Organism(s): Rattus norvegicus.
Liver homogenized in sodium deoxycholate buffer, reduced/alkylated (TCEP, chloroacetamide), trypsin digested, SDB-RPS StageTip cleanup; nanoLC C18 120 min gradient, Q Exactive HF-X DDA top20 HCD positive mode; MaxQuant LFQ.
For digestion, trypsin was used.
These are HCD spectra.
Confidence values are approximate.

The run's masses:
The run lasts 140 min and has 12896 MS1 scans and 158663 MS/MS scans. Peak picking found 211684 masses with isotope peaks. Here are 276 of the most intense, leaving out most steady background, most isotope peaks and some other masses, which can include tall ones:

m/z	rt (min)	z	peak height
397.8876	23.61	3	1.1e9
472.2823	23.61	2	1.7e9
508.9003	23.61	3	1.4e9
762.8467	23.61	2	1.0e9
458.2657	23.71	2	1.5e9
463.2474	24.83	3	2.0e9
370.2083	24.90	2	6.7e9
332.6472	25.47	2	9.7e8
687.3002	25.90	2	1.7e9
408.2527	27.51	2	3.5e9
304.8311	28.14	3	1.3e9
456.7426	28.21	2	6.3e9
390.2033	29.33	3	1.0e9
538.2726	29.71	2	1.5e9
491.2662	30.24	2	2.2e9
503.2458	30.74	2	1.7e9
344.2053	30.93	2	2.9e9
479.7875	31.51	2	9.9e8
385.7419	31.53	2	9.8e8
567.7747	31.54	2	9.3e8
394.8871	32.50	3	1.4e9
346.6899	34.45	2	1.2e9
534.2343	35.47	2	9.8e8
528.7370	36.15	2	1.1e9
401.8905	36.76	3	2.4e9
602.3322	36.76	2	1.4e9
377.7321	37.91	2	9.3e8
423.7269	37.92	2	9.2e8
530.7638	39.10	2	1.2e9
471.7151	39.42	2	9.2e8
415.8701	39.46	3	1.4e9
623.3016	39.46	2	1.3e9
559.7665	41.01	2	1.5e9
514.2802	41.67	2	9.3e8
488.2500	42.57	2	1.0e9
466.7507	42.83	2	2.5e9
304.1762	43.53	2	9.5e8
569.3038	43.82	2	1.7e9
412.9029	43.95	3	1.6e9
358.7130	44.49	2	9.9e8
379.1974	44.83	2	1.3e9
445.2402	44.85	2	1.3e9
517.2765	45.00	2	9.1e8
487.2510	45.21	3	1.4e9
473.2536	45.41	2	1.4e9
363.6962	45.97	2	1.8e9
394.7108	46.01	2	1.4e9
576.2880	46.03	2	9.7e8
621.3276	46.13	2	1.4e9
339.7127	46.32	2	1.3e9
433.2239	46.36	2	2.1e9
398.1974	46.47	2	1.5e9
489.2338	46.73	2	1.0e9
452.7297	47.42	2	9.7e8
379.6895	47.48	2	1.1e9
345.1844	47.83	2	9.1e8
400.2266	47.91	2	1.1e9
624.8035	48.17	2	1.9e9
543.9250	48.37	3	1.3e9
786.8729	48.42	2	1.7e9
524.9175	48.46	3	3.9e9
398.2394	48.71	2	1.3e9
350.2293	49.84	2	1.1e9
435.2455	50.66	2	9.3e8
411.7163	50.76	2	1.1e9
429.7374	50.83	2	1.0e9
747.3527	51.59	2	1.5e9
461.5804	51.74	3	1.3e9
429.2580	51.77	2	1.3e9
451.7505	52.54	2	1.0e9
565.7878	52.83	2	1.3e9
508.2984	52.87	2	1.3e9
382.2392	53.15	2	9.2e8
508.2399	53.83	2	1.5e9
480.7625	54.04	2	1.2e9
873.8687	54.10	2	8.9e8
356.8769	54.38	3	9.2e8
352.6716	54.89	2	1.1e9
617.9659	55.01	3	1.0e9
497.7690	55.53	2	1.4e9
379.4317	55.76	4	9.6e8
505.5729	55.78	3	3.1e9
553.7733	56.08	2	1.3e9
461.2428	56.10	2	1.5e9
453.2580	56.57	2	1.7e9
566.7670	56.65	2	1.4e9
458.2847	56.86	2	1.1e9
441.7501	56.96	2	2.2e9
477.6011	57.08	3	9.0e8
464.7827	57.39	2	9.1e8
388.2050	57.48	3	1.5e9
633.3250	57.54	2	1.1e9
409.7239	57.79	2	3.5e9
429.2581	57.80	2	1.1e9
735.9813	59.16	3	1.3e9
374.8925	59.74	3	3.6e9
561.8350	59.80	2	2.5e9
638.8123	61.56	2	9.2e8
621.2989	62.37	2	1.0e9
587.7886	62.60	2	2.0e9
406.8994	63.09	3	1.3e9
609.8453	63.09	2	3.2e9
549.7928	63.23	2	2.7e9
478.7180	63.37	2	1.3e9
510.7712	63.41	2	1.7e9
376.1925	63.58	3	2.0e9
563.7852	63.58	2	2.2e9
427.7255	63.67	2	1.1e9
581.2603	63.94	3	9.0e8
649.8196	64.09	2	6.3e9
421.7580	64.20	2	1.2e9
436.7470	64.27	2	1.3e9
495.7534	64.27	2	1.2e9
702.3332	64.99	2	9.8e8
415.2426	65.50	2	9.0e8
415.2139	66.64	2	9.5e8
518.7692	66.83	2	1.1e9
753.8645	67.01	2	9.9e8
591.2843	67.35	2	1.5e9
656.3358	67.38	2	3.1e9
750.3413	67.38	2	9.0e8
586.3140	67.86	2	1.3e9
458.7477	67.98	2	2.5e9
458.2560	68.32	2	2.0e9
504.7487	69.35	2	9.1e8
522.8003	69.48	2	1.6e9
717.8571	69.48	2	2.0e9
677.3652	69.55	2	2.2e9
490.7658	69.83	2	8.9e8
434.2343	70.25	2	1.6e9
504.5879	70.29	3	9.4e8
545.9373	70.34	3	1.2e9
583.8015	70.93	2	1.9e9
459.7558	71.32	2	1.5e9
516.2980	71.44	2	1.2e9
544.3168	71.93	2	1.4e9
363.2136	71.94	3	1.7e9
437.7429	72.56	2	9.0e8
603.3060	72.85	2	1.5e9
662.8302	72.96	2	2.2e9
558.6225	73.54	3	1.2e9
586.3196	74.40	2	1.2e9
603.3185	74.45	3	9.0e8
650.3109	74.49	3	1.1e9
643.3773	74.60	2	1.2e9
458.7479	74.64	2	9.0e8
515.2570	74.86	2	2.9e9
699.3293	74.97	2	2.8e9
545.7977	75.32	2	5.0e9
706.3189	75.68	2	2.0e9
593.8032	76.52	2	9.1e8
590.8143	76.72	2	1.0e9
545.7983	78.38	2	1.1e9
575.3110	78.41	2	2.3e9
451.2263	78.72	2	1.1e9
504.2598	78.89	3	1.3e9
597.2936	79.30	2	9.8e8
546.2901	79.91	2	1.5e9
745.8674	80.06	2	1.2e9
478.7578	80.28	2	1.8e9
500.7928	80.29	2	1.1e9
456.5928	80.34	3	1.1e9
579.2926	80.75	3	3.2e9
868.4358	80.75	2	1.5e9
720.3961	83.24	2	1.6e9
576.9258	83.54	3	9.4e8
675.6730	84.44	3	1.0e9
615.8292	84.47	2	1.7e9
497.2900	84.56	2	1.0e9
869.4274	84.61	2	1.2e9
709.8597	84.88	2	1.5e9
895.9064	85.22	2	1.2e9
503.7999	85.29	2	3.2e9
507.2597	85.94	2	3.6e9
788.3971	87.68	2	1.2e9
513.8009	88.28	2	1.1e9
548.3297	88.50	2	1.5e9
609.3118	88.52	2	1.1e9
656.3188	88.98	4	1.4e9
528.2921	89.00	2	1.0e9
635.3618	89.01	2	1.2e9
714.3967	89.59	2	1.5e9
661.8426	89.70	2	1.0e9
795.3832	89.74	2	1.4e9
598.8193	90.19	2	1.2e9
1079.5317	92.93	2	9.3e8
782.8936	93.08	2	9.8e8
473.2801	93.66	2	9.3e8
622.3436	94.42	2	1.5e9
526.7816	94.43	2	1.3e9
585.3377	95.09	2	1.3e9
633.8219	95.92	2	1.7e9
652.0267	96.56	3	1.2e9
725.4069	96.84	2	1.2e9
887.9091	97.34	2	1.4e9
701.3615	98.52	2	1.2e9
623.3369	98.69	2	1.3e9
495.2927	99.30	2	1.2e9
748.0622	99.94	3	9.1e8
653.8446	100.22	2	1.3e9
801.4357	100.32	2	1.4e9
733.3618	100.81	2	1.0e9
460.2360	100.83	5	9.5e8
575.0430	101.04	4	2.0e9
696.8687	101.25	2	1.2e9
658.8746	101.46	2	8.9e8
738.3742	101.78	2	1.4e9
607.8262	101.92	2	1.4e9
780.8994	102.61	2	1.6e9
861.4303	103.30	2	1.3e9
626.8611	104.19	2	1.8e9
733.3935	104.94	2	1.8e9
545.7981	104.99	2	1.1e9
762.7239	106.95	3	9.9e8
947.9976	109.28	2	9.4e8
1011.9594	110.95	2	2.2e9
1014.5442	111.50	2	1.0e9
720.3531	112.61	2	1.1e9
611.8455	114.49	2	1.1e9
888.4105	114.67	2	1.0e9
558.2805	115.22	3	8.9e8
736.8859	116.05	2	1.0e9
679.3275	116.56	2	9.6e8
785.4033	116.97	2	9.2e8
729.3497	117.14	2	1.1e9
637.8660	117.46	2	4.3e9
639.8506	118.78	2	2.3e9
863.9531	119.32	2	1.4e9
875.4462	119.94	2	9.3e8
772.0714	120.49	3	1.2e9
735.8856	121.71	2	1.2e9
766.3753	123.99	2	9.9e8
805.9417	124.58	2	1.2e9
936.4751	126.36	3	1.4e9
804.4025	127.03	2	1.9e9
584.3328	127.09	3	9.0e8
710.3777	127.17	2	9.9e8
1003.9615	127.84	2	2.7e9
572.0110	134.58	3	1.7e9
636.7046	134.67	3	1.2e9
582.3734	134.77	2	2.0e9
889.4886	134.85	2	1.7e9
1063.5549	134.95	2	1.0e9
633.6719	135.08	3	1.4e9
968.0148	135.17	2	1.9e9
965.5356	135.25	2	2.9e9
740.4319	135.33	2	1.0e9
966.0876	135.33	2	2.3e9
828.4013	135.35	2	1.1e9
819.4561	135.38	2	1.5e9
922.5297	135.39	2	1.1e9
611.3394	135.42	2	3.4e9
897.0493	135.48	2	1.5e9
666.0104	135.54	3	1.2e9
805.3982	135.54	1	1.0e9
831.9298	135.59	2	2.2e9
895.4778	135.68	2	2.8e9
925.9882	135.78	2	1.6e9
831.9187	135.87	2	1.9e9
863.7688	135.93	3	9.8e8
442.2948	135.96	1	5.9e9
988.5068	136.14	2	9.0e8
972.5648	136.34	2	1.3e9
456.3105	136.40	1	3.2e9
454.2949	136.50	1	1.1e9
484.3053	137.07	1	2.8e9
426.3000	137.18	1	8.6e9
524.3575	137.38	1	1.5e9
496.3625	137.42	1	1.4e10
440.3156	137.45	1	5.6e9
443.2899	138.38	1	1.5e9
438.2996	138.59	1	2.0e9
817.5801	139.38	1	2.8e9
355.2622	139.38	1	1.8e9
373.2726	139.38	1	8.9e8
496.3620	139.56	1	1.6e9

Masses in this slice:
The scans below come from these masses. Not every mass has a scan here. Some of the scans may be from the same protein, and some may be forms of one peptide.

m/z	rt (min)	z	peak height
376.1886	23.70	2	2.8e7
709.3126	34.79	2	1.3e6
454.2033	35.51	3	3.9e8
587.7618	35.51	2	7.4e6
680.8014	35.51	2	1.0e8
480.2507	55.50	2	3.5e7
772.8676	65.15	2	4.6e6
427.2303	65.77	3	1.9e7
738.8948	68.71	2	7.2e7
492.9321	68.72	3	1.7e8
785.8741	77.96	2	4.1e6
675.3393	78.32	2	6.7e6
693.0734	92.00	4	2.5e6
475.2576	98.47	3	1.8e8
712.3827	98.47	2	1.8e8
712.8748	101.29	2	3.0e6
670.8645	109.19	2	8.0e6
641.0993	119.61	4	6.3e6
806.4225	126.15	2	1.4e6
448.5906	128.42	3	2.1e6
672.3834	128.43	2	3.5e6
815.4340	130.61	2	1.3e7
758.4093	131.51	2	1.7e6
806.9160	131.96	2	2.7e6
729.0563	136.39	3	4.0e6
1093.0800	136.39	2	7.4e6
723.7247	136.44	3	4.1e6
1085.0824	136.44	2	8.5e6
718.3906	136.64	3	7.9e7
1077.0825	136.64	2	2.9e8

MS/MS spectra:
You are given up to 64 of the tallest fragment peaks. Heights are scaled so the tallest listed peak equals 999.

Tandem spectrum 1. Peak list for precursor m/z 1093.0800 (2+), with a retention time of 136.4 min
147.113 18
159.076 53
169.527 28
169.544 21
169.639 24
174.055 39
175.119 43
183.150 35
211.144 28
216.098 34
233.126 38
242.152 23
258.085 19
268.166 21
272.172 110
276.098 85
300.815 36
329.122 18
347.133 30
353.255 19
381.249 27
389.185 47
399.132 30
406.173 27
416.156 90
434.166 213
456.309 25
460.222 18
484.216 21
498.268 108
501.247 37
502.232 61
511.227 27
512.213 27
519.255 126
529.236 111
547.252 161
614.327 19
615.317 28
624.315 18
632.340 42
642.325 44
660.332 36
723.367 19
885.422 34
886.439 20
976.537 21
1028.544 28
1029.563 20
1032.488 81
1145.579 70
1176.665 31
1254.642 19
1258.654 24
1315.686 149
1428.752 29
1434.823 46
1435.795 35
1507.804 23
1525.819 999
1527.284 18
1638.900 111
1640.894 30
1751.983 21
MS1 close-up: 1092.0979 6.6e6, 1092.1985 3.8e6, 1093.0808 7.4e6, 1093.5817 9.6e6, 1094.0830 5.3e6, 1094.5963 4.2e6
Peak annotations:
m/z 175.119: y1 +R
m/z 272.172: y2 +P
m/z 498.268: y4 +PE
m/z 885.422: y7 +C(+57.02)NL
m/z 1032.488: y8 +F
m/z 1145.579: y9 +L
m/z 1258.654: y10 +L
m/z 1315.686: y11 +G
m/z 1428.752: y12 +I
m/z 1525.819: y13 +P
m/z 1638.900: y14 +I
m/z 1751.983: y15 +I
m/z 159.076: b2 +SA
m/z 216.098: b3 +G
m/z 434.166: b4 +W(+31.99)
m/z 547.252: b5 +I
m/z 660.332: b6 +I
m/z 1507.804: y13-H2O
m/z 976.537: y16-H2O++
m/z 416.156: b4-H2O
m/z 529.236: b5-H2O
m/z 642.325: b6-H2O
m/z 406.173: a4
m/z 519.255: a5
m/z 632.340: a6
m/z 183.150: int(IP-CO)
m/z 211.144: int(IP)
m/z 268.166: int(PIG)
m/z 276.098: int(GW(+31.99))
m/z 347.133: int(AGW(+31.99))
m/z 381.249: int(IPIG)
m/z 389.185: int(GW(+31.99)I)
m/z 460.222: int(AGW(+31.99)I)
Peptide call: SAGW(+31.99)IIPIGLLFC(+57.02)NLPEPR [90%]

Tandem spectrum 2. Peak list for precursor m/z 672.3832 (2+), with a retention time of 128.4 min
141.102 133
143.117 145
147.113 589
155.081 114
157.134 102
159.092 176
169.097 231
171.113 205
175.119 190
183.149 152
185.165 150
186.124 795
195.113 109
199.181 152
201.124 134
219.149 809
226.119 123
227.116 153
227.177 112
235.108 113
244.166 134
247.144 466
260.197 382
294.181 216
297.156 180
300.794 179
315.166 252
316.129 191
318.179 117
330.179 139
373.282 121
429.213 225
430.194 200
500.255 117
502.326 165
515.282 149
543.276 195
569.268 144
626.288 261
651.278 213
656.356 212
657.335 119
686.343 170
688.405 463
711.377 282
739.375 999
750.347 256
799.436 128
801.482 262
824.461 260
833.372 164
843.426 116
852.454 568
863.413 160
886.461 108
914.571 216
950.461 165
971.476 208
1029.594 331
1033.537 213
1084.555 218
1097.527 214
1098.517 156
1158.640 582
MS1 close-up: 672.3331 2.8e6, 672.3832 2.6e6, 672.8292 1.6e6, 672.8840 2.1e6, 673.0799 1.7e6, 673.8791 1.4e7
Peak annotations:
m/z 147.113: y1 +K
m/z 260.197: y2 +L
m/z 373.282: y3 +I
m/z 502.326: y4 +E
m/z 688.405: y5 +W
m/z 801.482: y6 +I
m/z 914.571: y7 +L
m/z 1029.594: y8 +D
m/z 1158.640: y9 +E
m/z 186.124: b2 +GK
m/z 315.166: b3 +E
m/z 430.194: b4 +D
m/z 543.276: b5 +L
m/z 656.356: b6 +I
m/z 971.476: b8 +WE
m/z 1084.555: b9 +I
m/z 169.097: b2-NH3
m/z 297.156: b3-H2O
m/z 515.282: a5
m/z 429.213: int(IWE)
m/z 159.092: imm(W)
Peptide call: GKEDLIWEILK [99%]

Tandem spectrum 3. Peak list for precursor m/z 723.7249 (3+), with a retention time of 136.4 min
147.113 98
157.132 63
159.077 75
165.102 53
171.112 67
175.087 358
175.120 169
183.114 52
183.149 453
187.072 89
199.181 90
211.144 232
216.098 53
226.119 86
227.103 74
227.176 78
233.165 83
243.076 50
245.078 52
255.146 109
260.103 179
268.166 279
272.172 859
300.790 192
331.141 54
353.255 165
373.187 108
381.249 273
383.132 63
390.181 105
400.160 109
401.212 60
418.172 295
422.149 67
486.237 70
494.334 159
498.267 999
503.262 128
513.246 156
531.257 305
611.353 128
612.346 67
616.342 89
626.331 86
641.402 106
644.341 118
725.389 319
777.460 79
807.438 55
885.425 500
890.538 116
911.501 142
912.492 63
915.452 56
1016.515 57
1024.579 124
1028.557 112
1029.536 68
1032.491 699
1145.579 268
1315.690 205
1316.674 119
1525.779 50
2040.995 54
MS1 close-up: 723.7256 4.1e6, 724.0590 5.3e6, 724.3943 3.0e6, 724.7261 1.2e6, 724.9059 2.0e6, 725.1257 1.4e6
Compared with scan 1, the neutral mass is about 15.99 Da lighter. Shared peaks include that scan's b3, y1, y2, y4, y7, y8, y9 and y11. Moved by the same mass: that scan's b4 to 418.172, b5 to 531.257, b6 to 644.341.
Peak annotations:
m/z 175.120: y1 +R
m/z 272.172: y2 +P
m/z 401.212: y3 +E
m/z 498.267: y4 +P
m/z 611.353: y5 +L
m/z 725.389: y6 +N
m/z 885.425: y7 +C(+57.02)
m/z 1032.491: y8 +F
m/z 1145.579: y9 +L
m/z 1315.690: y11 +GL
m/z 159.077: b2 +SA
m/z 216.098: b3 +G
m/z 418.172: b4 +W(+15.99)
m/z 531.257: b5 +I
m/z 644.341: b6 +I
m/z 911.501: b9 +PIG
m/z 1024.579: b10 +L
m/z 255.146: y2-NH3
m/z 400.160: b4-H2O
m/z 513.246: b5-H2O
m/z 626.331: b6-H2O
m/z 390.181: a4
m/z 503.262: a5
m/z 616.342: a6
m/z 171.112: int(IG)
m/z 183.149: int(IP-CO)
m/z 199.181: int(II-CO)
m/z 211.144: int(IP)
m/z 227.103: int(PE)
m/z 227.176: int(II)
m/z 260.103: int(GW(+15.99))
m/z 268.166: int(PIG)
m/z 331.141: int(AGW(+15.99))
m/z 373.187: int(GW(+15.99)I)
m/z 381.249: int(IPIG)
m/z 422.149: int(FC(+57.02)N)
m/z 494.334: int(PIGLL)
m/z 641.402: int(PIGLLF)
Peptide call: SAGW(+15.99)IIPIGLLFC(+57.02)NLPEPR [90%]

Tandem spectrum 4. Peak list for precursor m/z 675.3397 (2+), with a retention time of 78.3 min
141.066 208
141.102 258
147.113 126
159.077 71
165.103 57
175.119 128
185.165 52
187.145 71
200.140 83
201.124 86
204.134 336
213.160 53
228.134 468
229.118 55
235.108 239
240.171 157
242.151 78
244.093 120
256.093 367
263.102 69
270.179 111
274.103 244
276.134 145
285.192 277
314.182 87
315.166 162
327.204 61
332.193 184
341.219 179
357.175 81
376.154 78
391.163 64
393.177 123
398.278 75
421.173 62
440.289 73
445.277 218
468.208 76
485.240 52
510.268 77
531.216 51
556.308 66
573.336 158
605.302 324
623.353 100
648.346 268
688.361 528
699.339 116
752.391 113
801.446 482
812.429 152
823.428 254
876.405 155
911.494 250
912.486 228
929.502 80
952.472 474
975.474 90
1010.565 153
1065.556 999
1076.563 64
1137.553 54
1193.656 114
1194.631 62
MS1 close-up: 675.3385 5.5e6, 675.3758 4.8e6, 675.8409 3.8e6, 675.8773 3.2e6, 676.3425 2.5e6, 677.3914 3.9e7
Peak annotations:
m/z 147.113: y1 +K
m/z 204.134: y2 +G
m/z 332.193: y3 +Q
m/z 445.277: y4 +L
m/z 573.336: y5 +Q
m/z 688.361: y6 +N(+0.98)
m/z 801.446: y7 +L
m/z 929.502: y8 +Q
m/z 159.077: b2 +GT
m/z 274.103: b3 +D
m/z 421.173: b4 +F
m/z 314.182: y3-H2O
m/z 315.166: y3-NH3
m/z 556.308: y5-NH3
m/z 912.486: y8-NH3
m/z 141.066: b2-H2O
m/z 256.093: b3-H2O
m/z 531.216: b5-H2O
m/z 393.177: a4
m/z 357.175: int(QLN(+0.98))
m/z 391.163: int(DFQ)
Peptide call: GTDFQLN(+0.98)QLQGK [98%]

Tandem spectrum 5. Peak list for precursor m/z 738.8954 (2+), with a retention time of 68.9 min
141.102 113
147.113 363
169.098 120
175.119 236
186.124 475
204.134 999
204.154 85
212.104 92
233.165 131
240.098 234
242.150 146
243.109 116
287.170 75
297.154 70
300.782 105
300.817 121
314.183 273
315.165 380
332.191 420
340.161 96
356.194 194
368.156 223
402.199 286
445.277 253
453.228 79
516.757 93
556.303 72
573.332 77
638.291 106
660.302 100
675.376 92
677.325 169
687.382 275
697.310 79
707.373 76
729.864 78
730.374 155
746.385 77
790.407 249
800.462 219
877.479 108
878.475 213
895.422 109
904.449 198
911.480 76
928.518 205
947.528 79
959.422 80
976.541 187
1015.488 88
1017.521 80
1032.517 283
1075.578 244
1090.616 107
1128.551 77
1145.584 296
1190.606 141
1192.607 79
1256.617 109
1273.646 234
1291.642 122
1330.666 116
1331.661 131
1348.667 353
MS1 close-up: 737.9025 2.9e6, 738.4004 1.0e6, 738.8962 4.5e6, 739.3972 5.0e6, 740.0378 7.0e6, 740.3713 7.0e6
Compared with scan 4, the neutral mass is about 127.11 Da heavier. Recurring here: that scan's y1, y2, y3, y4 and y5.
Peak annotations:
m/z 147.113: y1 +K
m/z 204.134: y2 +G
m/z 332.191: y3 +Q
m/z 445.277: y4 +L
m/z 573.332: y5 +Q
m/z 687.382: y6 +N
m/z 800.462: y7 +L
m/z 928.518: y8 +Q
m/z 1075.578: y9 +F
m/z 1190.606: y10 +D
m/z 1291.642: y11 +T
m/z 1348.667: y12 +G
m/z 186.124: b2 +KG
m/z 287.170: b3 +T
m/z 402.199: b4 +D
m/z 677.325: b6 +FQ
m/z 790.407: b7 +L
m/z 904.449: b8 +N
m/z 1032.517: b9 +Q
m/z 516.757: b9++
m/z 1145.584: b10 +L
m/z 1273.646: b11 +Q
m/z 1330.666: b12 +G
m/z 314.183: y3-H2O
m/z 315.165: y3-NH3
m/z 556.303: y5-NH3
m/z 911.480: y8-NH3
m/z 1331.661: y12-NH3
m/z 169.098: b2-NH3
m/z 660.302: b6-NH3
m/z 1015.488: b9-NH3
m/z 1128.551: b10-NH3
m/z 1256.617: b11-NH3
m/z 730.374: parent-NH3++
m/z 242.150: int(QL)
m/z 243.109: int(NQ)
m/z 356.194: int(QLN)
Peptide call: KGTDFQLNQLQGK [99%]

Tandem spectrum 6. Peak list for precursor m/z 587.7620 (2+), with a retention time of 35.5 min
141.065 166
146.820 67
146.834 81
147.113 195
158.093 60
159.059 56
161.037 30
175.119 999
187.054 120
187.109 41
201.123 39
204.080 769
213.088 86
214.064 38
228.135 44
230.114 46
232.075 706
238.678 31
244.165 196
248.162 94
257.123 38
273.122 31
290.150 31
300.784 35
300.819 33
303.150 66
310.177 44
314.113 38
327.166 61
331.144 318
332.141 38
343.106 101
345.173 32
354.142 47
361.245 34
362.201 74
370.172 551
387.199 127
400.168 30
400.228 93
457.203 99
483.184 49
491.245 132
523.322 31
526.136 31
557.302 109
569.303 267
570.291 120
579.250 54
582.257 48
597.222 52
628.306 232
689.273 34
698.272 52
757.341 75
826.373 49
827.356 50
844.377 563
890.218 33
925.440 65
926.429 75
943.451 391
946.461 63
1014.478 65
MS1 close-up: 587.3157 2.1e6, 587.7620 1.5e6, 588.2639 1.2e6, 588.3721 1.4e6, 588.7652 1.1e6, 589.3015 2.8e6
Peak annotations:
m/z 147.113: y1 +K
m/z 248.162: y2 +T
m/z 362.201: y3 +N
m/z 491.245: y4 +E
m/z 628.306: y5 +H
m/z 757.341: y6 +E
m/z 844.377: y7 +S
m/z 943.451: y8 +V
m/z 1014.478: y9 +A
m/z 232.075: b2 +C(+57.02)A
m/z 331.144: b3 +V
m/z 345.173: y3-NH3
m/z 370.172: y6-H2O++
m/z 826.373: y7-H2O
m/z 827.356: y7-NH3
m/z 925.440: y8-H2O
m/z 926.429: y8-NH3
m/z 214.064: b2-H2O
m/z 400.168: b4-H2O
m/z 204.080: a2
m/z 303.150: a3
m/z 579.250: parent-NH3++
m/z 187.109: int(VS)
m/z 354.142: int(SEH)
m/z 483.184: int(SEHE)
Peptide call: C(+57.02)AVSEHENTK [99%]

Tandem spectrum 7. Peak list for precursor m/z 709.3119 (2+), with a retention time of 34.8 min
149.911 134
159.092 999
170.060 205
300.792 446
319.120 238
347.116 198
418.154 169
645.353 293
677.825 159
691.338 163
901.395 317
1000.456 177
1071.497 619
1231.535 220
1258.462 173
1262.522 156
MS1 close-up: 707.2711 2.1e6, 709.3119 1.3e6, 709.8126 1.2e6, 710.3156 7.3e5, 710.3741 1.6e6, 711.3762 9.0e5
Peak annotations:
m/z 901.395: y7
m/z 1000.456: y8 +V
m/z 1071.497: y9 +A
m/z 1231.535: y10 +C(+57.02)
m/z 347.116: b2 +WC(+57.02)
m/z 418.154: b3 +A
m/z 319.120: a2
m/z 159.092: imm(W)
Peptide call: WC(+57.02)AVSEH(+57.02)ENTK [30%]

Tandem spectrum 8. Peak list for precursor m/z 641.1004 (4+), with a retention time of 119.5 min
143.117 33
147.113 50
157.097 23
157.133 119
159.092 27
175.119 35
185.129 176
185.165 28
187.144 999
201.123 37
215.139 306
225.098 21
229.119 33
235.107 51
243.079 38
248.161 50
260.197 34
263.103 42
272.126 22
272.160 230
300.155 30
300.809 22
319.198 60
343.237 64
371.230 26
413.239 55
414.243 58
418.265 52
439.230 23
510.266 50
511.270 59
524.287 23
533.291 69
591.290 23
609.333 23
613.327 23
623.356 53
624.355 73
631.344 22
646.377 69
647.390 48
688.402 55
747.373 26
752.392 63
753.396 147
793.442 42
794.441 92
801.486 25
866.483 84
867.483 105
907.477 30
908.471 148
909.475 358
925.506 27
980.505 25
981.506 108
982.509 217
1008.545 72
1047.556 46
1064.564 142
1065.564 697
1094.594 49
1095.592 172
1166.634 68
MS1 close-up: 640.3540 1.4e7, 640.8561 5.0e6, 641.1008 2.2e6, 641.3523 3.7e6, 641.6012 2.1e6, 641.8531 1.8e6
Peak annotations:
m/z 147.113: y1 +K
m/z 260.197: y2 +L
m/z 187.144: y3++ +I
m/z 688.402: y5 +WE
m/z 801.486: y6 +I
m/z 159.092: imm(W)
Peptide call: IPSHAVVARN(+0.98)GDGKEDLIWEILK [35%]; or IPSHAVVARNGDGKEDLIWEILK via the M+1 peak [10%]
Deamidation and a 13C precursor both add about 1 Da.

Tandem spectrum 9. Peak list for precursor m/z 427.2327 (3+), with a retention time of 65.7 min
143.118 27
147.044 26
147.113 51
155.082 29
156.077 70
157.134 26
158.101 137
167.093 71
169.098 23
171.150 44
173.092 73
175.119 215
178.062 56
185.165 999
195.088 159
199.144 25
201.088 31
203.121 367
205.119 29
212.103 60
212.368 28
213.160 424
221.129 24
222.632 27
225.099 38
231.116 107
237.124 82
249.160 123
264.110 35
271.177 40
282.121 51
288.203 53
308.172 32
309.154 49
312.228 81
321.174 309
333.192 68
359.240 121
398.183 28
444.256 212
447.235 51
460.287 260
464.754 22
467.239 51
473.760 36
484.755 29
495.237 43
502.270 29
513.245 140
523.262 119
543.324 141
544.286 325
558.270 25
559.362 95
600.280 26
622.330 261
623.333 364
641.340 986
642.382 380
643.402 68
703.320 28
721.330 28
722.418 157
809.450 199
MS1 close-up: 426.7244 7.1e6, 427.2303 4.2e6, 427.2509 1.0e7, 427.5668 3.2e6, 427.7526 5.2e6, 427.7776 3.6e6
Peak annotations:
m/z 175.119: y1 +R
m/z 288.203: y2 +I
m/z 359.240: y3 +A
m/z 460.287: y4 +T
m/z 559.362: y5 +V
m/z 722.418: y6 +Y
m/z 809.450: y7 +S
m/z 473.760: y8++ +H
m/z 502.270: y9++ +G
m/z 558.270: b5
m/z 721.330: b6 +Y
m/z 271.177: y2-NH3
m/z 464.754: y8-H2O++
m/z 703.320: b6-H2O
m/z 544.286: b10-H2O++
m/z 249.160: a2
m/z 264.110: int(GHS-H2O)
m/z 282.121: int(GHS)
m/z 308.172: int(LGH)
Peptide call: YLGHSYVTAIR [99%]

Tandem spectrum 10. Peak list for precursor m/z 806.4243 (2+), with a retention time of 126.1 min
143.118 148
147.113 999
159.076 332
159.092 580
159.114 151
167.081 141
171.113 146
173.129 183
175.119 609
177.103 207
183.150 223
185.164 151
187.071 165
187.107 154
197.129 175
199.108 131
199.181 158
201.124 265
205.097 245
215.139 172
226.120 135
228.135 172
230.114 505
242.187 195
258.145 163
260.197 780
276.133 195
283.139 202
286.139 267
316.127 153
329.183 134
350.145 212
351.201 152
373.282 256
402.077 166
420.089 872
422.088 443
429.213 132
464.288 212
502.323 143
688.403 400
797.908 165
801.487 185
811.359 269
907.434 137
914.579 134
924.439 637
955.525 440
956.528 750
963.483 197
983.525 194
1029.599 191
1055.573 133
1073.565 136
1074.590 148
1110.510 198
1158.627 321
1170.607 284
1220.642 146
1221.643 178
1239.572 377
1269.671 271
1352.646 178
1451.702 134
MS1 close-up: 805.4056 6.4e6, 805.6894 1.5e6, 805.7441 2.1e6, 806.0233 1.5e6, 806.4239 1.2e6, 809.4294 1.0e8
Against scan 2, the neutral mass is about 268.08 Da heavier. Shared peaks include that scan's y1, y2, y3, y4, y5, y6, y7 and y8. Moved by the same mass: that scan's b5 to 811.359 (b8 here), b6 to 924.439 (b9 here), b8 to 1239.572 (b11 here), b9 to 1352.646 (b12 here).
Peak annotations:
m/z 147.113: y1 +K
m/z 260.197: y2 +L
m/z 373.282: y3 +I
m/z 502.323: y4 +E
m/z 688.403: y5 +W
m/z 801.487: y6 +I
m/z 914.579: y7 +L
m/z 1029.599: y8 +D
m/z 811.359: b8
m/z 924.439: b9 +I
m/z 1110.510: b10 +W
m/z 1239.572: b11 +E
m/z 1352.646: b12 +I
m/z 242.187: y2-H2O
m/z 797.908: parent-NH3++
m/z 283.139: int(D(-18.01)GK)
m/z 429.213: int(IWE)
m/z 159.092: imm(W)
Peptide call: NGD(-18.01)GKEDLIWEILK [80%]

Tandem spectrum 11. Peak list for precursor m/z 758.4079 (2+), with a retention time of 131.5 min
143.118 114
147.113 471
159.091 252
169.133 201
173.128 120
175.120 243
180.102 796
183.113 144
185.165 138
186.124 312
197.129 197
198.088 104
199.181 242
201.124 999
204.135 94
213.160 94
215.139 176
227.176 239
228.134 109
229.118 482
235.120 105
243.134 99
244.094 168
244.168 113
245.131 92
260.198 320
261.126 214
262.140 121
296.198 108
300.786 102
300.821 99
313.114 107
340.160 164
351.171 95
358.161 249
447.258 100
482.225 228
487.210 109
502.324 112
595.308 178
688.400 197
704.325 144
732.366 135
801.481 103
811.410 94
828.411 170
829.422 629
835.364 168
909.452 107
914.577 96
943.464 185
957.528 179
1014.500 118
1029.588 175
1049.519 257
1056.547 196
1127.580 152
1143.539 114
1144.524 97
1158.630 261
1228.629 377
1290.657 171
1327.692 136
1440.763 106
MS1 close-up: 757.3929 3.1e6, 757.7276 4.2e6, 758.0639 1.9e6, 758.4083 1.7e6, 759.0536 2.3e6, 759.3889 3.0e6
Compared with scan 2, the neutral mass is about 172.05 Da heavier. The peaks in common include that scan's y1, y2, y4, y5, y6, y7, y8 and y9. Moved by the same mass: that scan's b3 to 487.210 (b5 here), b6 to 828.411 (b8 here), b8 to 1143.539 (b10 here).
Peak annotations:
m/z 147.113: y1 +K
m/z 260.198: y2 +L
m/z 502.324: y4 +EI
m/z 688.400: y5 +W
m/z 801.481: y6 +I
m/z 914.577: y7 +L
m/z 1029.588: y8 +D
m/z 1158.630: y9 +E
m/z 487.210: b5
m/z 358.161: b7++ +DL
m/z 828.411: b8 +I
m/z 1014.500: b9 +W
m/z 1143.539: b10 +E
m/z 1440.763: y12-H2O
m/z 340.160: b4-H2O
m/z 159.091: imm(W)
Peptide call: GDGKEDLIWEILK [99%]

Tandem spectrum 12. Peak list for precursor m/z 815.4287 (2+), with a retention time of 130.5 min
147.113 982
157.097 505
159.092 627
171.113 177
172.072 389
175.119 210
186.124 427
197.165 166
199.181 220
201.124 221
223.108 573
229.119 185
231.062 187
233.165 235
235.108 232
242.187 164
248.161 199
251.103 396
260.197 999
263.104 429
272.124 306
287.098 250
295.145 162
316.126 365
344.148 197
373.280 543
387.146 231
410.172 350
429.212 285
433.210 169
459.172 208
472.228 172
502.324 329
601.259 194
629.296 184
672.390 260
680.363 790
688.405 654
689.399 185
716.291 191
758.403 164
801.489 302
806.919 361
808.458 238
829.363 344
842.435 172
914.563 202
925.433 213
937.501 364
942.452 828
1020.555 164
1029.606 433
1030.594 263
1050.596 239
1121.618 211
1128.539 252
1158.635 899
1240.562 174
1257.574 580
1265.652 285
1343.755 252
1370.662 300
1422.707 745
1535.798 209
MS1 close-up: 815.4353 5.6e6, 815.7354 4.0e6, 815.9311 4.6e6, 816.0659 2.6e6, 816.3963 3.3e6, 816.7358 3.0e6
Relative to scan 11, the neutral mass is about 114.04 Da heavier. Recurring here: that scan's y1, y2, y4, y5, y6, y7, y8 and y9. Moved by the same mass: that scan's b5 to 601.259 (b6 here), b8 to 942.452 (b9 here), b9 to 1128.539 (b10 here), b10 to 1257.574 (b11 here).
Peak annotations:
m/z 147.113: y1 +K
m/z 260.197: y2 +L
m/z 373.280: y3 +I
m/z 502.324: y4 +E
m/z 688.405: y5 +W
m/z 801.489: y6 +I
m/z 914.563: y7 +L
m/z 1029.606: y8 +D
m/z 1158.635: y9 +E
m/z 1343.755: y11 +GK
m/z 672.390: y11++
m/z 758.403: y13++ +GD
m/z 172.072: b2 +NG
m/z 287.098: b3 +D
m/z 601.259: b6 +GKE
m/z 716.291: b7 +D
m/z 829.363: b8 +L
m/z 942.452: b9 +I
m/z 1128.539: b10 +W
m/z 1257.574: b11 +E
m/z 629.296: b11++
m/z 1370.662: b12 +I
m/z 242.187: y2-H2O
m/z 925.433: b9-NH3
m/z 1240.562: b11-NH3
m/z 806.919: parent-NH3++
m/z 186.124: int(GK)
m/z 201.124: int(DL-CO)
m/z 229.119: int(DL)
m/z 316.126: int(WE)
m/z 429.212: int(IWE)
m/z 159.092: imm(W)
Peptide call: NGDGKEDLIWEILK [99%]

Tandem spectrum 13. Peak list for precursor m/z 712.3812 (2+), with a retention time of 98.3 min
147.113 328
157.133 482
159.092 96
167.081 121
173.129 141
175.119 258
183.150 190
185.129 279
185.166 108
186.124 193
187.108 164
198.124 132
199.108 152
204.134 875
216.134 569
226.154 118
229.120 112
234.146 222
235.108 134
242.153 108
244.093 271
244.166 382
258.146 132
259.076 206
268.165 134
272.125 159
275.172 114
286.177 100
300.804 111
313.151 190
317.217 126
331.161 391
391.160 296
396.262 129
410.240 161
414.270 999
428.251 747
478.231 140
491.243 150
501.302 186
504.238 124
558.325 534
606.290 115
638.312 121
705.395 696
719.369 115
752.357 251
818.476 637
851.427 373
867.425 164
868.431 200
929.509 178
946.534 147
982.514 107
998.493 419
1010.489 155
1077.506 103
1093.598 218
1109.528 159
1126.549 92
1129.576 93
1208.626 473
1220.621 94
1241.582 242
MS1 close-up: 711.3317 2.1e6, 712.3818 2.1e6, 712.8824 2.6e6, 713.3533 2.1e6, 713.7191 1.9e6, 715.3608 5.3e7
Peak annotations:
m/z 147.113: y1 +K
m/z 204.134: y2 +G
m/z 317.217: y3 +L
m/z 414.270: y4 +P
m/z 501.302: y5 +S
m/z 558.325: y6 +G
m/z 705.395: y7 +F
m/z 818.476: y8 +L
m/z 946.534: y9 +Q
m/z 1093.598: y10 +F
m/z 1208.626: y11 +D
m/z 216.134: b2 +SK
m/z 331.161: b3 +D
m/z 478.231: b4 +F
m/z 606.290: b5 +Q
m/z 719.369: b6 +L
m/z 1010.489: b9 +FGS
m/z 1220.621: b11 +PL
m/z 186.124: y2-H2O
m/z 187.108: y2-NH3
m/z 396.262: y4-H2O
m/z 929.509: y9-NH3
m/z 198.124: b2-H2O
m/z 199.108: b2-NH3
m/z 313.151: b3-H2O
m/z 268.165: int(PLG)
m/z 391.160: int(DFQ)
Peptide call: SKDFQLFGSPLGK [99%]

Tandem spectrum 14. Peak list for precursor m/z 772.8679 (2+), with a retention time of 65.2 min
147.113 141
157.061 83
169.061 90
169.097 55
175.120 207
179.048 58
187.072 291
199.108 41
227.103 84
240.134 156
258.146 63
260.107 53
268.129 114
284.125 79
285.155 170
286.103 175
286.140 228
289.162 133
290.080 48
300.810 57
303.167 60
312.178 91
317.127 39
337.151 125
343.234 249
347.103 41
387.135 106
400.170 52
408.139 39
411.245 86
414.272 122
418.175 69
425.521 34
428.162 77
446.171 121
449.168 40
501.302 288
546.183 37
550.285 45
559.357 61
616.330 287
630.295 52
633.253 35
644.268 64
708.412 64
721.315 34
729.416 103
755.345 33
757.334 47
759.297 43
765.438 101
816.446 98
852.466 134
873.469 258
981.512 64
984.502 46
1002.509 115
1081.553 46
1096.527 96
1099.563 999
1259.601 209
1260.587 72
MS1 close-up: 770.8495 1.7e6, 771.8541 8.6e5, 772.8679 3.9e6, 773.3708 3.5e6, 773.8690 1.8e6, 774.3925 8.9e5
Peak annotations:
m/z 147.113: y1 +K
m/z 343.234: y3 +PV
m/z 414.272: y4 +A
m/z 501.302: y5 +S
m/z 616.330: y6 +D
m/z 729.416: y7 +I
m/z 816.446: y8 +S
m/z 873.469: y9 +G
m/z 1002.509: y10 +E
m/z 1099.563: y11 +P
m/z 550.285: y11++
m/z 1259.601: y12 +C(+57.02)
m/z 630.295: y12++
m/z 187.072: b2 +EG
m/z 286.140: b3 +V
m/z 446.171: b4 +C(+57.02)
m/z 984.502: y10-H2O
m/z 1081.553: y11-H2O
m/z 169.061: b2-H2O
m/z 268.129: b3-H2O
m/z 428.162: b4-H2O
m/z 258.146: a3
m/z 418.175: a4
m/z 169.097: int(AP)
m/z 199.108: int(PE-CO)
m/z 227.103: int(PE)
m/z 260.107: int(VC(+57.02))
m/z 284.125: int(PEG)
m/z 317.127: int(GVC(+57.02))
m/z 387.135: int(C(+57.02)PE)
Peptide call: EGVC(+57.02)PEGSIDSAPVK [99%]

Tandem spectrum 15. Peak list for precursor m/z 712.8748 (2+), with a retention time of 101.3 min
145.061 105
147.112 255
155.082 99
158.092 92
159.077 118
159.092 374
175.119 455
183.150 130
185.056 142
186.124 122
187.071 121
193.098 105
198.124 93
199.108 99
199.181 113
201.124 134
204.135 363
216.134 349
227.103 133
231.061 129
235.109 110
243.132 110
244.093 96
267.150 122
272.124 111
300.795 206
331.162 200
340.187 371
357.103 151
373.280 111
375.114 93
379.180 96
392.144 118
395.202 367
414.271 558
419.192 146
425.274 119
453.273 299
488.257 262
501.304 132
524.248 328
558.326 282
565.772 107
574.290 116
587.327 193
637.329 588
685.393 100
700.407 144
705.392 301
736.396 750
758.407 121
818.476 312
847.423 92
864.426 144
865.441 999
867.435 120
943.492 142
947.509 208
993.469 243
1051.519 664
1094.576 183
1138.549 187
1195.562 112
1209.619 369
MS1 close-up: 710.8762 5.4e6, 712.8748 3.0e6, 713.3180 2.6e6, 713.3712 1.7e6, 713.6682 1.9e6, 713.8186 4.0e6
Compared with scan 13, this peptide measures about 0.99 Da heavier. Recurring here: that scan's b3, y1, y2, y4, y5, y6, y7 and y8. Shifted by that mass: that scan's y9 to 947.509, y10 to 1094.576, y11 to 1209.619.
Peak annotations:
m/z 147.112: y1 +K
m/z 204.135: y2 +G
m/z 414.271: y4 +PL
m/z 501.304: y5 +S
m/z 558.326: y6 +G
m/z 705.392: y7 +F
m/z 818.476: y8 +L
m/z 947.509: y9 +Q(+0.98)
m/z 1094.576: y10 +F
m/z 1209.619: y11 +D
m/z 216.134: b2 +SK
m/z 331.162: b3 +D
m/z 867.435: b7
m/z 186.124: y2-H2O
m/z 198.124: b2-H2O
m/z 199.108: b2-NH3
m/z 993.469: b9-H2O
m/z 392.144: int(DFQ(+0.98))
Peptide call: SKDFQ(+0.98)LFGSPLGK [99%]

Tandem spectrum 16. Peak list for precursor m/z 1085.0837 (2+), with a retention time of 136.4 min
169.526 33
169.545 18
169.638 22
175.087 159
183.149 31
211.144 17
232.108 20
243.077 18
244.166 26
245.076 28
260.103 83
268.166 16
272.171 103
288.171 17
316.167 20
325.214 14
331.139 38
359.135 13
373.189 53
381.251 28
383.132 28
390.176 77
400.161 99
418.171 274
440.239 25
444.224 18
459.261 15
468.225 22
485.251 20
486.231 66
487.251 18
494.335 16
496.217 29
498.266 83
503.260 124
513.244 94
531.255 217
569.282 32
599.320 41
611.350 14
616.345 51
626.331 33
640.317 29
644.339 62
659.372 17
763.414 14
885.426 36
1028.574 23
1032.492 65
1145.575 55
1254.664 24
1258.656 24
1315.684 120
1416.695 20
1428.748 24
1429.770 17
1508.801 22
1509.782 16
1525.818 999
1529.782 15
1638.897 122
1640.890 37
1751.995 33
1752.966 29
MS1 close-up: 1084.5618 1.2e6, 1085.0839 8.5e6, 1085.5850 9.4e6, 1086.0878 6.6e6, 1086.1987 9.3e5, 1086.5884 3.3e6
The same neutral mass as scan 3, at another charge and at about the same time. Recurring here: that scan's b6, y2, y4, y5, y7, y8, y9 and y11.
Peak annotations:
m/z 272.171: y2 +PR
m/z 498.266: y4 +PE
m/z 611.350: y5 +L
m/z 885.426: y7 +C(+57.02)N
m/z 1032.492: y8 +F
m/z 1145.575: y9 +L
m/z 1258.656: y10 +L
m/z 1315.684: y11 +G
m/z 1525.818: y13 +PI
m/z 763.414: y13++
m/z 1638.897: y14 +I
m/z 1751.995: y15 +I
m/z 418.171: b4
m/z 531.255: b5 +I
m/z 644.339: b6 +I
m/z 1508.801: y13-NH3
m/z 400.161: b4-H2O
m/z 513.244: b5-H2O
m/z 626.331: b6-H2O
m/z 390.176: a4
m/z 503.260: a5
m/z 616.345: a6
m/z 183.149: int(IP-CO)
m/z 211.144: int(IP)
m/z 232.108: int(GW(+15.99)-CO)
m/z 260.103: int(GW(+15.99))
m/z 268.166: int(PIG)
m/z 288.171: int(W(+15.99)I-CO)
m/z 316.167: int(W(+15.99)I)
m/z 331.139: int(AGW(+15.99))
m/z 373.189: int(GW(+15.99)I)
m/z 381.251: int(IPIG)
m/z 444.224: int(AGW(+15.99)I)
m/z 494.335: int(PIGLL)
Peptide call: SAGW(+15.99)IIPIGLLFC(+57.02)NLPEPR [70%]

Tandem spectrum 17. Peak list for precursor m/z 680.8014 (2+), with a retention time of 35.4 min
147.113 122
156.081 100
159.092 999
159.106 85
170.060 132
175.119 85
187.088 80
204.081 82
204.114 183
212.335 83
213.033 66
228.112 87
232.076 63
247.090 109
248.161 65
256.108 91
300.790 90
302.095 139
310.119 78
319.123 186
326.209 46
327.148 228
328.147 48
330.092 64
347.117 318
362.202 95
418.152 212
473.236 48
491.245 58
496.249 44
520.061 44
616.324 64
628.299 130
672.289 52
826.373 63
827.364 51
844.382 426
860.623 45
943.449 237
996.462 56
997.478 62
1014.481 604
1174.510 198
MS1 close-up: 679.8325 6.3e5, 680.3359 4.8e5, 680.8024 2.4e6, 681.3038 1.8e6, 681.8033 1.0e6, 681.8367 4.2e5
Against scan 6, the neutral mass is about 186.08 Da heavier. The two peak together, so the shorter may have broken off the longer in the ion source. Shared peaks include that scan's y1, y2, y3, y4, y5, y7, y8 and y9. Shifted by that mass: scan 6's b2 to 418.152 (b3 here).
Peak annotations:
m/z 147.113: y1 +K
m/z 248.161: y2 +T
m/z 362.202: y3 +N
m/z 491.245: y4 +E
m/z 628.299: y5 +H
m/z 844.382: y7 +SE
m/z 943.449: y8 +V
m/z 1014.481: y9 +A
m/z 1174.510: y10 +C(+57.02)
m/z 347.117: b2 +WC(+57.02)
m/z 418.152: b3 +A
m/z 473.236: y4-H2O
m/z 826.373: y7-H2O
m/z 827.364: y7-NH3
m/z 996.462: y9-H2O
m/z 319.123: a2
m/z 672.289: parent-NH3++
m/z 204.081: int(C(+57.02)A-CO)
m/z 232.076: int(C(+57.02)A)
m/z 159.092: imm(W)
Peptide call: WC(+57.02)AVSEHENTK [99%]

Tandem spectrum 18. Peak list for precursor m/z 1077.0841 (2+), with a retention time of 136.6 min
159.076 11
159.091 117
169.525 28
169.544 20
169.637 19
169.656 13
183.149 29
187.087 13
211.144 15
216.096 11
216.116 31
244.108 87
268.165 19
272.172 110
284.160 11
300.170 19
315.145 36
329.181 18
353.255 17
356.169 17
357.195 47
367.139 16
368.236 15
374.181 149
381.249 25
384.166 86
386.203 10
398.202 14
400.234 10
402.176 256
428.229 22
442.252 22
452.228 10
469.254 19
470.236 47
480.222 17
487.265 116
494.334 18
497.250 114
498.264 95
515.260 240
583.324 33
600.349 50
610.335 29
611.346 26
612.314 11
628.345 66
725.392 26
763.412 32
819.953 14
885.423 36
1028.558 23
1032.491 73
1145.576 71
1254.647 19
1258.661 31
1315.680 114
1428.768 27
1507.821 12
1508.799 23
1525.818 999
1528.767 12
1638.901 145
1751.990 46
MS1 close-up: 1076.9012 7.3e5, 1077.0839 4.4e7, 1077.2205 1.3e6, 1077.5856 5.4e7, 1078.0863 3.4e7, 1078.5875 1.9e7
Compared with scan 3, the neutral mass is about 16.00 Da lighter. Recurring here: scan 3's b3, y2, y4, y5, y7, y8, y9 and y11. Moved by the same mass: scan 3's b4 to 402.176, b5 to 515.260, b6 to 628.345.
Peak annotations:
m/z 272.172: y2 +PR
m/z 498.264: y4 +PE
m/z 611.346: y5 +L
m/z 885.423: y7 +C(+57.02)N
m/z 1032.491: y8 +F
m/z 1145.576: y9 +L
m/z 1258.661: y10 +L
m/z 1315.680: y11 +G
m/z 1525.818: y13 +PI
m/z 763.412: y13++
m/z 1638.901: y14 +I
m/z 819.953: y14++
m/z 1751.990: y15 +I
m/z 159.076: b2 +SA
m/z 216.096: b3 +G
m/z 402.176: b4 +W
m/z 515.260: b5 +I
m/z 628.345: b6 +I
m/z 725.392: b7 +P
m/z 1428.768: b13
m/z 1508.799: y13-NH3
m/z 384.166: b4-H2O
m/z 497.250: b5-H2O
m/z 610.335: b6-H2O
m/z 374.181: a4
m/z 487.265: a5
m/z 600.349: a6
m/z 183.149: int(IP-CO)
m/z 211.144: int(IP)
m/z 244.108: int(GW)
m/z 268.165: int(PIG)
m/z 300.170: int(WI)
m/z 315.145: int(AGW)
m/z 381.249: int(IPIG)
m/z 428.229: int(AGWI)
m/z 494.334: int(PIGLL)
m/z 159.091: imm(W)
Peptide call: SAGWIIPIGLLFC(+57.02)NLPEPR [99%]

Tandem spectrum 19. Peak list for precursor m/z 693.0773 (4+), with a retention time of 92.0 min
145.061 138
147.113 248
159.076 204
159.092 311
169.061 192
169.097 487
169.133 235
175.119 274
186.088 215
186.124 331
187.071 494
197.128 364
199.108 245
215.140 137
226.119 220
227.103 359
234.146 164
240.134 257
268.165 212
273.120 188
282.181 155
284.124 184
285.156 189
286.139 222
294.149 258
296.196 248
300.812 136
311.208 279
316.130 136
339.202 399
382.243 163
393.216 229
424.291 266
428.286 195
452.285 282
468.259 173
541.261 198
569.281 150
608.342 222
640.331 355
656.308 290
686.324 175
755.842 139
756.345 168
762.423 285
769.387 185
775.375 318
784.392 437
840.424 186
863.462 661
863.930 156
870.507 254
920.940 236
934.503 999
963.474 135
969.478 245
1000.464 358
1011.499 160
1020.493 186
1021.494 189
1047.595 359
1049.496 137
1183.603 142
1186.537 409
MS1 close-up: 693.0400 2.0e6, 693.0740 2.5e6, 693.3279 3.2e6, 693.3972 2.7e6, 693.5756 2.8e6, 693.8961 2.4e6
Peak annotations:
m/z 175.119: y1 +R
m/z 569.281: y4 +HQE
m/z 656.308: y5 +S
m/z 769.387: y6 +L
m/z 840.424: y7 +A
m/z 1000.464: y8 +C(+57.02)
m/z 1186.537: y9 +W
m/z 686.324: y10++ +K(+57.02)
m/z 784.392: y12++ +PV
m/z 920.940: y15++ +DSA
m/z 1049.496: y18++ +GSI
m/z 775.375: y20+++ +PE
m/z 187.071: b2 +EG
m/z 286.139: b3 +V
m/z 169.061: b2-H2O
m/z 159.076: a2
m/z 268.165: int(APV)
m/z 284.124: int(PEG)
m/z 382.243: int(PVK(+57.02))
m/z 159.092: imm(W)
Peptide call: EGVC(+57.02)PEGSIDSAPVK(+57.02)WC(+57.02)ALSHQER [90%]

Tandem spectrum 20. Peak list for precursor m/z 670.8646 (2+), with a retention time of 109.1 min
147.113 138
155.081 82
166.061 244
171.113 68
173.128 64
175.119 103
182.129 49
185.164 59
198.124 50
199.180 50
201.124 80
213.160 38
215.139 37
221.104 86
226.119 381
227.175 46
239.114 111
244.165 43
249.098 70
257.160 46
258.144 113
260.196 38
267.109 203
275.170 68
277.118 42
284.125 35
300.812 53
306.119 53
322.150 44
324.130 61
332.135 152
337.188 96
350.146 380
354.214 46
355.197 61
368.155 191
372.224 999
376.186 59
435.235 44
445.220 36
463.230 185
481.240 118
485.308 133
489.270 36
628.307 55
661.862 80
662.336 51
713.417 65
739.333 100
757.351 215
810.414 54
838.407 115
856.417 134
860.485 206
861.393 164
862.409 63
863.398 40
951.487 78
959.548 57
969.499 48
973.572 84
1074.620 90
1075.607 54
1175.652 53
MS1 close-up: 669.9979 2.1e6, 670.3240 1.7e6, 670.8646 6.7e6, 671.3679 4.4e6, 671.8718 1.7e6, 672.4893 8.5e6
Peak annotations:
m/z 147.113: y1 +K
m/z 275.170: y2 +Q
m/z 372.224: y3 +P
m/z 485.308: y4 +L
m/z 713.417: y6 +EV
m/z 860.485: y7 +F
m/z 973.572: y8 +I
m/z 1074.620: y9 +T
m/z 1175.652: y10 +T
m/z 166.061: b1 +(+27.99)-H
m/z 267.109: b2 +T
m/z 368.155: b3 +T
m/z 481.240: b4 +I
m/z 628.307: b5 +F
m/z 757.351: b6 +E
m/z 856.417: b7 +V
m/z 969.499: b8 +L
m/z 257.160: y2-H2O
m/z 258.144: y2-NH3
m/z 354.214: y3-H2O
m/z 355.197: y3-NH3
m/z 249.098: b2-H2O
m/z 350.146: b3-H2O
m/z 463.230: b4-H2O
m/z 739.333: b6-H2O
m/z 838.407: b7-H2O
m/z 951.487: b8-H2O
m/z 239.114: a2
m/z 661.862: parent-H2O++
m/z 185.164: int(VL-CO)
m/z 198.124: int(PQ-CO)
m/z 213.160: int(VL)
m/z 215.139: int(TI)
m/z 226.119: int(PQ)
m/z 277.118: int(FE)
m/z 376.186: int(FEV)
m/z 489.270: int(IFEV)
Peptide call: (+27.99)-HTTIFEVLPQK [90%]

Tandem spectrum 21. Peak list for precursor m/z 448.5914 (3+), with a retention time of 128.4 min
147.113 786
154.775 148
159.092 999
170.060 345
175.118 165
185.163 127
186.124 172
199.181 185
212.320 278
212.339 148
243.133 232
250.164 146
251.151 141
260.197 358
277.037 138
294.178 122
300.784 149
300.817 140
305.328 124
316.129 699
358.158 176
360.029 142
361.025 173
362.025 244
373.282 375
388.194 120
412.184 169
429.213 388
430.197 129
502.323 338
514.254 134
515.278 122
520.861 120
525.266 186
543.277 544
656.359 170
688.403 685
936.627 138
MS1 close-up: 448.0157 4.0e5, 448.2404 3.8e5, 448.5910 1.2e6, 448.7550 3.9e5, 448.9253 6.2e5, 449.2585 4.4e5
The same neutral mass as scan 2, in a different charge state and at about the same time. Recurring here: that scan's b4, b5, b6, y1, y2, y3, y4 and y5.
Peak annotations:
m/z 147.113: y1 +K
m/z 260.197: y2 +L
m/z 373.282: y3 +I
m/z 502.323: y4 +E
m/z 688.403: y5 +W
m/z 186.124: b2 +GK
m/z 430.197: b4 +ED
m/z 543.277: b5 +L
m/z 656.359: b6 +I
m/z 412.184: b4-H2O
m/z 525.266: b5-H2O
m/z 515.278: a5
m/z 243.133: int(EI)
m/z 316.129: int(WE)
m/z 358.158: int(EDL)
m/z 429.213: int(IWE)
m/z 159.092: imm(W)
Peptide call: GKEDLIWEILK [99%]

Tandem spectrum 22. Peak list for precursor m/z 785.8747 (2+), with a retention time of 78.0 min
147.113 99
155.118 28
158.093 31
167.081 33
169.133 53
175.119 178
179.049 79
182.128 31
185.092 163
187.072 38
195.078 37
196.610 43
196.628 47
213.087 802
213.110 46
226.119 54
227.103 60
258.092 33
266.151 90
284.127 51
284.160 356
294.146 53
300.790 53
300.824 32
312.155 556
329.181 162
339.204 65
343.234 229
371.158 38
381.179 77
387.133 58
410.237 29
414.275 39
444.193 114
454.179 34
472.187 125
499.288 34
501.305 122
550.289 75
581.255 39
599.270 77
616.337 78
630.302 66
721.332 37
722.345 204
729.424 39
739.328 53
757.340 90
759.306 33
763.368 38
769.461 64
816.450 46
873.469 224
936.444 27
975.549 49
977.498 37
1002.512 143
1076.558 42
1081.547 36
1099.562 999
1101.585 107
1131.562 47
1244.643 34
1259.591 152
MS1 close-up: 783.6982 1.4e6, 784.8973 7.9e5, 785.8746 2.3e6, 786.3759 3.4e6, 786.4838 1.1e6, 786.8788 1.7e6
Compared with scan 14, this peptide measures about 26.01 Da heavier. Recurring here: that scan's y7, y8, y9, y10, y11, y11++, y12 and y12++. Shifted by that mass: scan 14's b2 to 213.087, b3 to 312.155, b4 to 472.187.
Peak annotations:
m/z 147.113: y1 +K
m/z 343.234: y3 +PV
m/z 414.275: y4 +A
m/z 501.305: y5 +S
m/z 616.337: y6 +D
m/z 729.424: y7 +I
m/z 816.450: y8 +S
m/z 873.469: y9 +G
m/z 1002.512: y10 +E
m/z 1099.562: y11 +P
m/z 550.289: y11++
m/z 1259.591: y12 +C(+57.02)
m/z 630.302: y12++
m/z 213.087: b2 +(+26.02)-EG
m/z 312.155: b3 +V
m/z 472.187: b4 +C(+57.02)
m/z 1081.547: y11-H2O
m/z 195.078: b2-H2O
m/z 294.146: b3-H2O
m/z 454.179: b4-H2O
m/z 185.092: a2
m/z 284.160: a3
m/z 444.193: a4
m/z 187.072: int(EG)
m/z 227.103: int(PE)
m/z 258.092: int(C(+57.02)P)
m/z 284.127: int(PEG)
m/z 371.158: int(PEGS)
m/z 387.133: int(C(+57.02)PE)
m/z 599.270: int(PEGSID)
Peptide call: (+26.02)-EGVC(+57.02)PEGSIDSAPVK [85%]

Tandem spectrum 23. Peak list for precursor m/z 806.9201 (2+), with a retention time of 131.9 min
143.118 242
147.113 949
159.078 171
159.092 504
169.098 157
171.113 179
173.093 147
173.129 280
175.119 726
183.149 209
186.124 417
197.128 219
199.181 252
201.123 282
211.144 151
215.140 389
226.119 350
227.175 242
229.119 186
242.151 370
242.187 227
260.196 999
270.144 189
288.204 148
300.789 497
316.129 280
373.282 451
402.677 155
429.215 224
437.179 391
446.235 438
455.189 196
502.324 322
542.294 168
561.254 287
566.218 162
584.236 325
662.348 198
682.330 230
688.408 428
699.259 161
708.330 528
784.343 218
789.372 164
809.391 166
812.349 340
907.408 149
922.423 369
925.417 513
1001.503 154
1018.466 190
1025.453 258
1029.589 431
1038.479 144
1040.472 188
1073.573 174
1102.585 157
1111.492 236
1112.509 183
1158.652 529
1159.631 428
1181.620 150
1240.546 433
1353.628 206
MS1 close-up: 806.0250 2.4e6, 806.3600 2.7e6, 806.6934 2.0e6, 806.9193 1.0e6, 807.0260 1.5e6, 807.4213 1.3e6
Peak annotations:
m/z 147.113: y1 +K
m/z 260.196: y2 +L
m/z 373.282: y3 +I
m/z 502.324: y4 +E
m/z 688.408: y5 +W
m/z 1029.589: y8 +DLI
m/z 1158.652: y9 +E
m/z 455.189: b5
m/z 584.236: b6 +E
m/z 699.259: b7 +D
m/z 812.349: b8 +L
m/z 925.417: b9 +I
m/z 1111.492: b10 +W
m/z 1240.546: b11 +E
m/z 1353.628: b12 +I
m/z 242.187: y2-H2O
m/z 437.179: b5-H2O
m/z 566.218: b6-H2O
m/z 907.408: b9-H2O
m/z 784.343: a8
m/z 186.124: int(GK)
m/z 199.181: int(LI-CO)
m/z 201.123: int(DL-CO)
m/z 227.175: int(LI)
m/z 229.119: int(DL)
m/z 316.129: int(WE)
m/z 429.215: int(IWE)
m/z 542.294: int(LIWE)
m/z 159.092: imm(W)
Peptide call: N(-17.03)GDGKEDLIWEILK [35%]

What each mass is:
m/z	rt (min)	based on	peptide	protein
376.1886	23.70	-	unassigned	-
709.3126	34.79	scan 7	WC(+57.02)AVSEH(+57.02)ENTK (only a guess)	Tf, if the peptide is right
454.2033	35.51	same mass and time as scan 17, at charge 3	WC(+57.02)AVSEHENTK	Tf
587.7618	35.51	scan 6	C(+57.02)AVSEHENTK	Tf
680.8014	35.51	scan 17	WC(+57.02)AVSEHENTK	Tf
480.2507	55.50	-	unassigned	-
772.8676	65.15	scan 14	EGVC(+57.02)PEGSIDSAPVK	Tf
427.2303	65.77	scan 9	YLGHSYVTAIR	Tf
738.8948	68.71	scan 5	KGTDFQLNQLQGK	Tf
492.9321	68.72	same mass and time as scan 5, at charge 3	KGTDFQLNQLQGK	Tf
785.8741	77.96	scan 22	(+26.02)-EGVC(+57.02)PEGSIDSAPVK	Tf
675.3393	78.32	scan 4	GTDFQLN(+0.98)QLQGK	Tf
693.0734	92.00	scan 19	EGVC(+57.02)PEGSIDSAPVK(+57.02)WC(+57.02)ALSHQER	Tf
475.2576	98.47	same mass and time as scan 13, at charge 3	SKDFQLFGSPLGK	Tf
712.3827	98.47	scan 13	SKDFQLFGSPLGK	Tf
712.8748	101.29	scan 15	SKDFQ(+0.98)LFGSPLGK	Tf
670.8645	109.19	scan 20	(+27.99)-HTTIFEVLPQK	Tf
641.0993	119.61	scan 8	IPSHAVVARN(+0.98)GDGKEDLIWEILK (only a guess)	Tf, if the peptide is right
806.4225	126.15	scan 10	NGD(-18.01)GKEDLIWEILK (uncertain)	Tf, if the peptide is right
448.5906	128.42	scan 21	GKEDLIWEILK	Tf
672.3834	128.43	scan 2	GKEDLIWEILK	Tf
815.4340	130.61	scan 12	NGDGKEDLIWEILK	Tf
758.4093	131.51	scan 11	GDGKEDLIWEILK	Tf
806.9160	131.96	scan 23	N(-17.03)GDGKEDLIWEILK (only a guess)	Tf, if the peptide is right
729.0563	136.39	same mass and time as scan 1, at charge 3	SAGW(+31.99)IIPIGLLFC(+57.02)NLPEPR	Tf
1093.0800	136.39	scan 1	SAGW(+31.99)IIPIGLLFC(+57.02)NLPEPR	Tf
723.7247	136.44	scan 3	SAGW(+15.99)IIPIGLLFC(+57.02)NLPEPR	Tf
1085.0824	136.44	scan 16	SAGW(+15.99)IIPIGLLFC(+57.02)NLPEPR (uncertain)	Tf, if the peptide is right
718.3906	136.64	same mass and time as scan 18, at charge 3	SAGWIIPIGLLFC(+57.02)NLPEPR	Tf
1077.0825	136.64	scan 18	SAGWIIPIGLLFC(+57.02)NLPEPR	Tf

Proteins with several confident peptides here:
- Scans 1, 2, 3, 4, 5, 6, 9, 11, 12, 13, 14, 15, 17, 18, 19, 20, 21 and 22: 13 peptides of Serotransferrin (Tf, P12346). These scans cover residues 27-37, 122-134, 144-162, 226-236, 274-287, 298-310, 333-343 and 347-370 of its 698 residues. Scans 7, 8, 10, 16 and 23 may belong here too.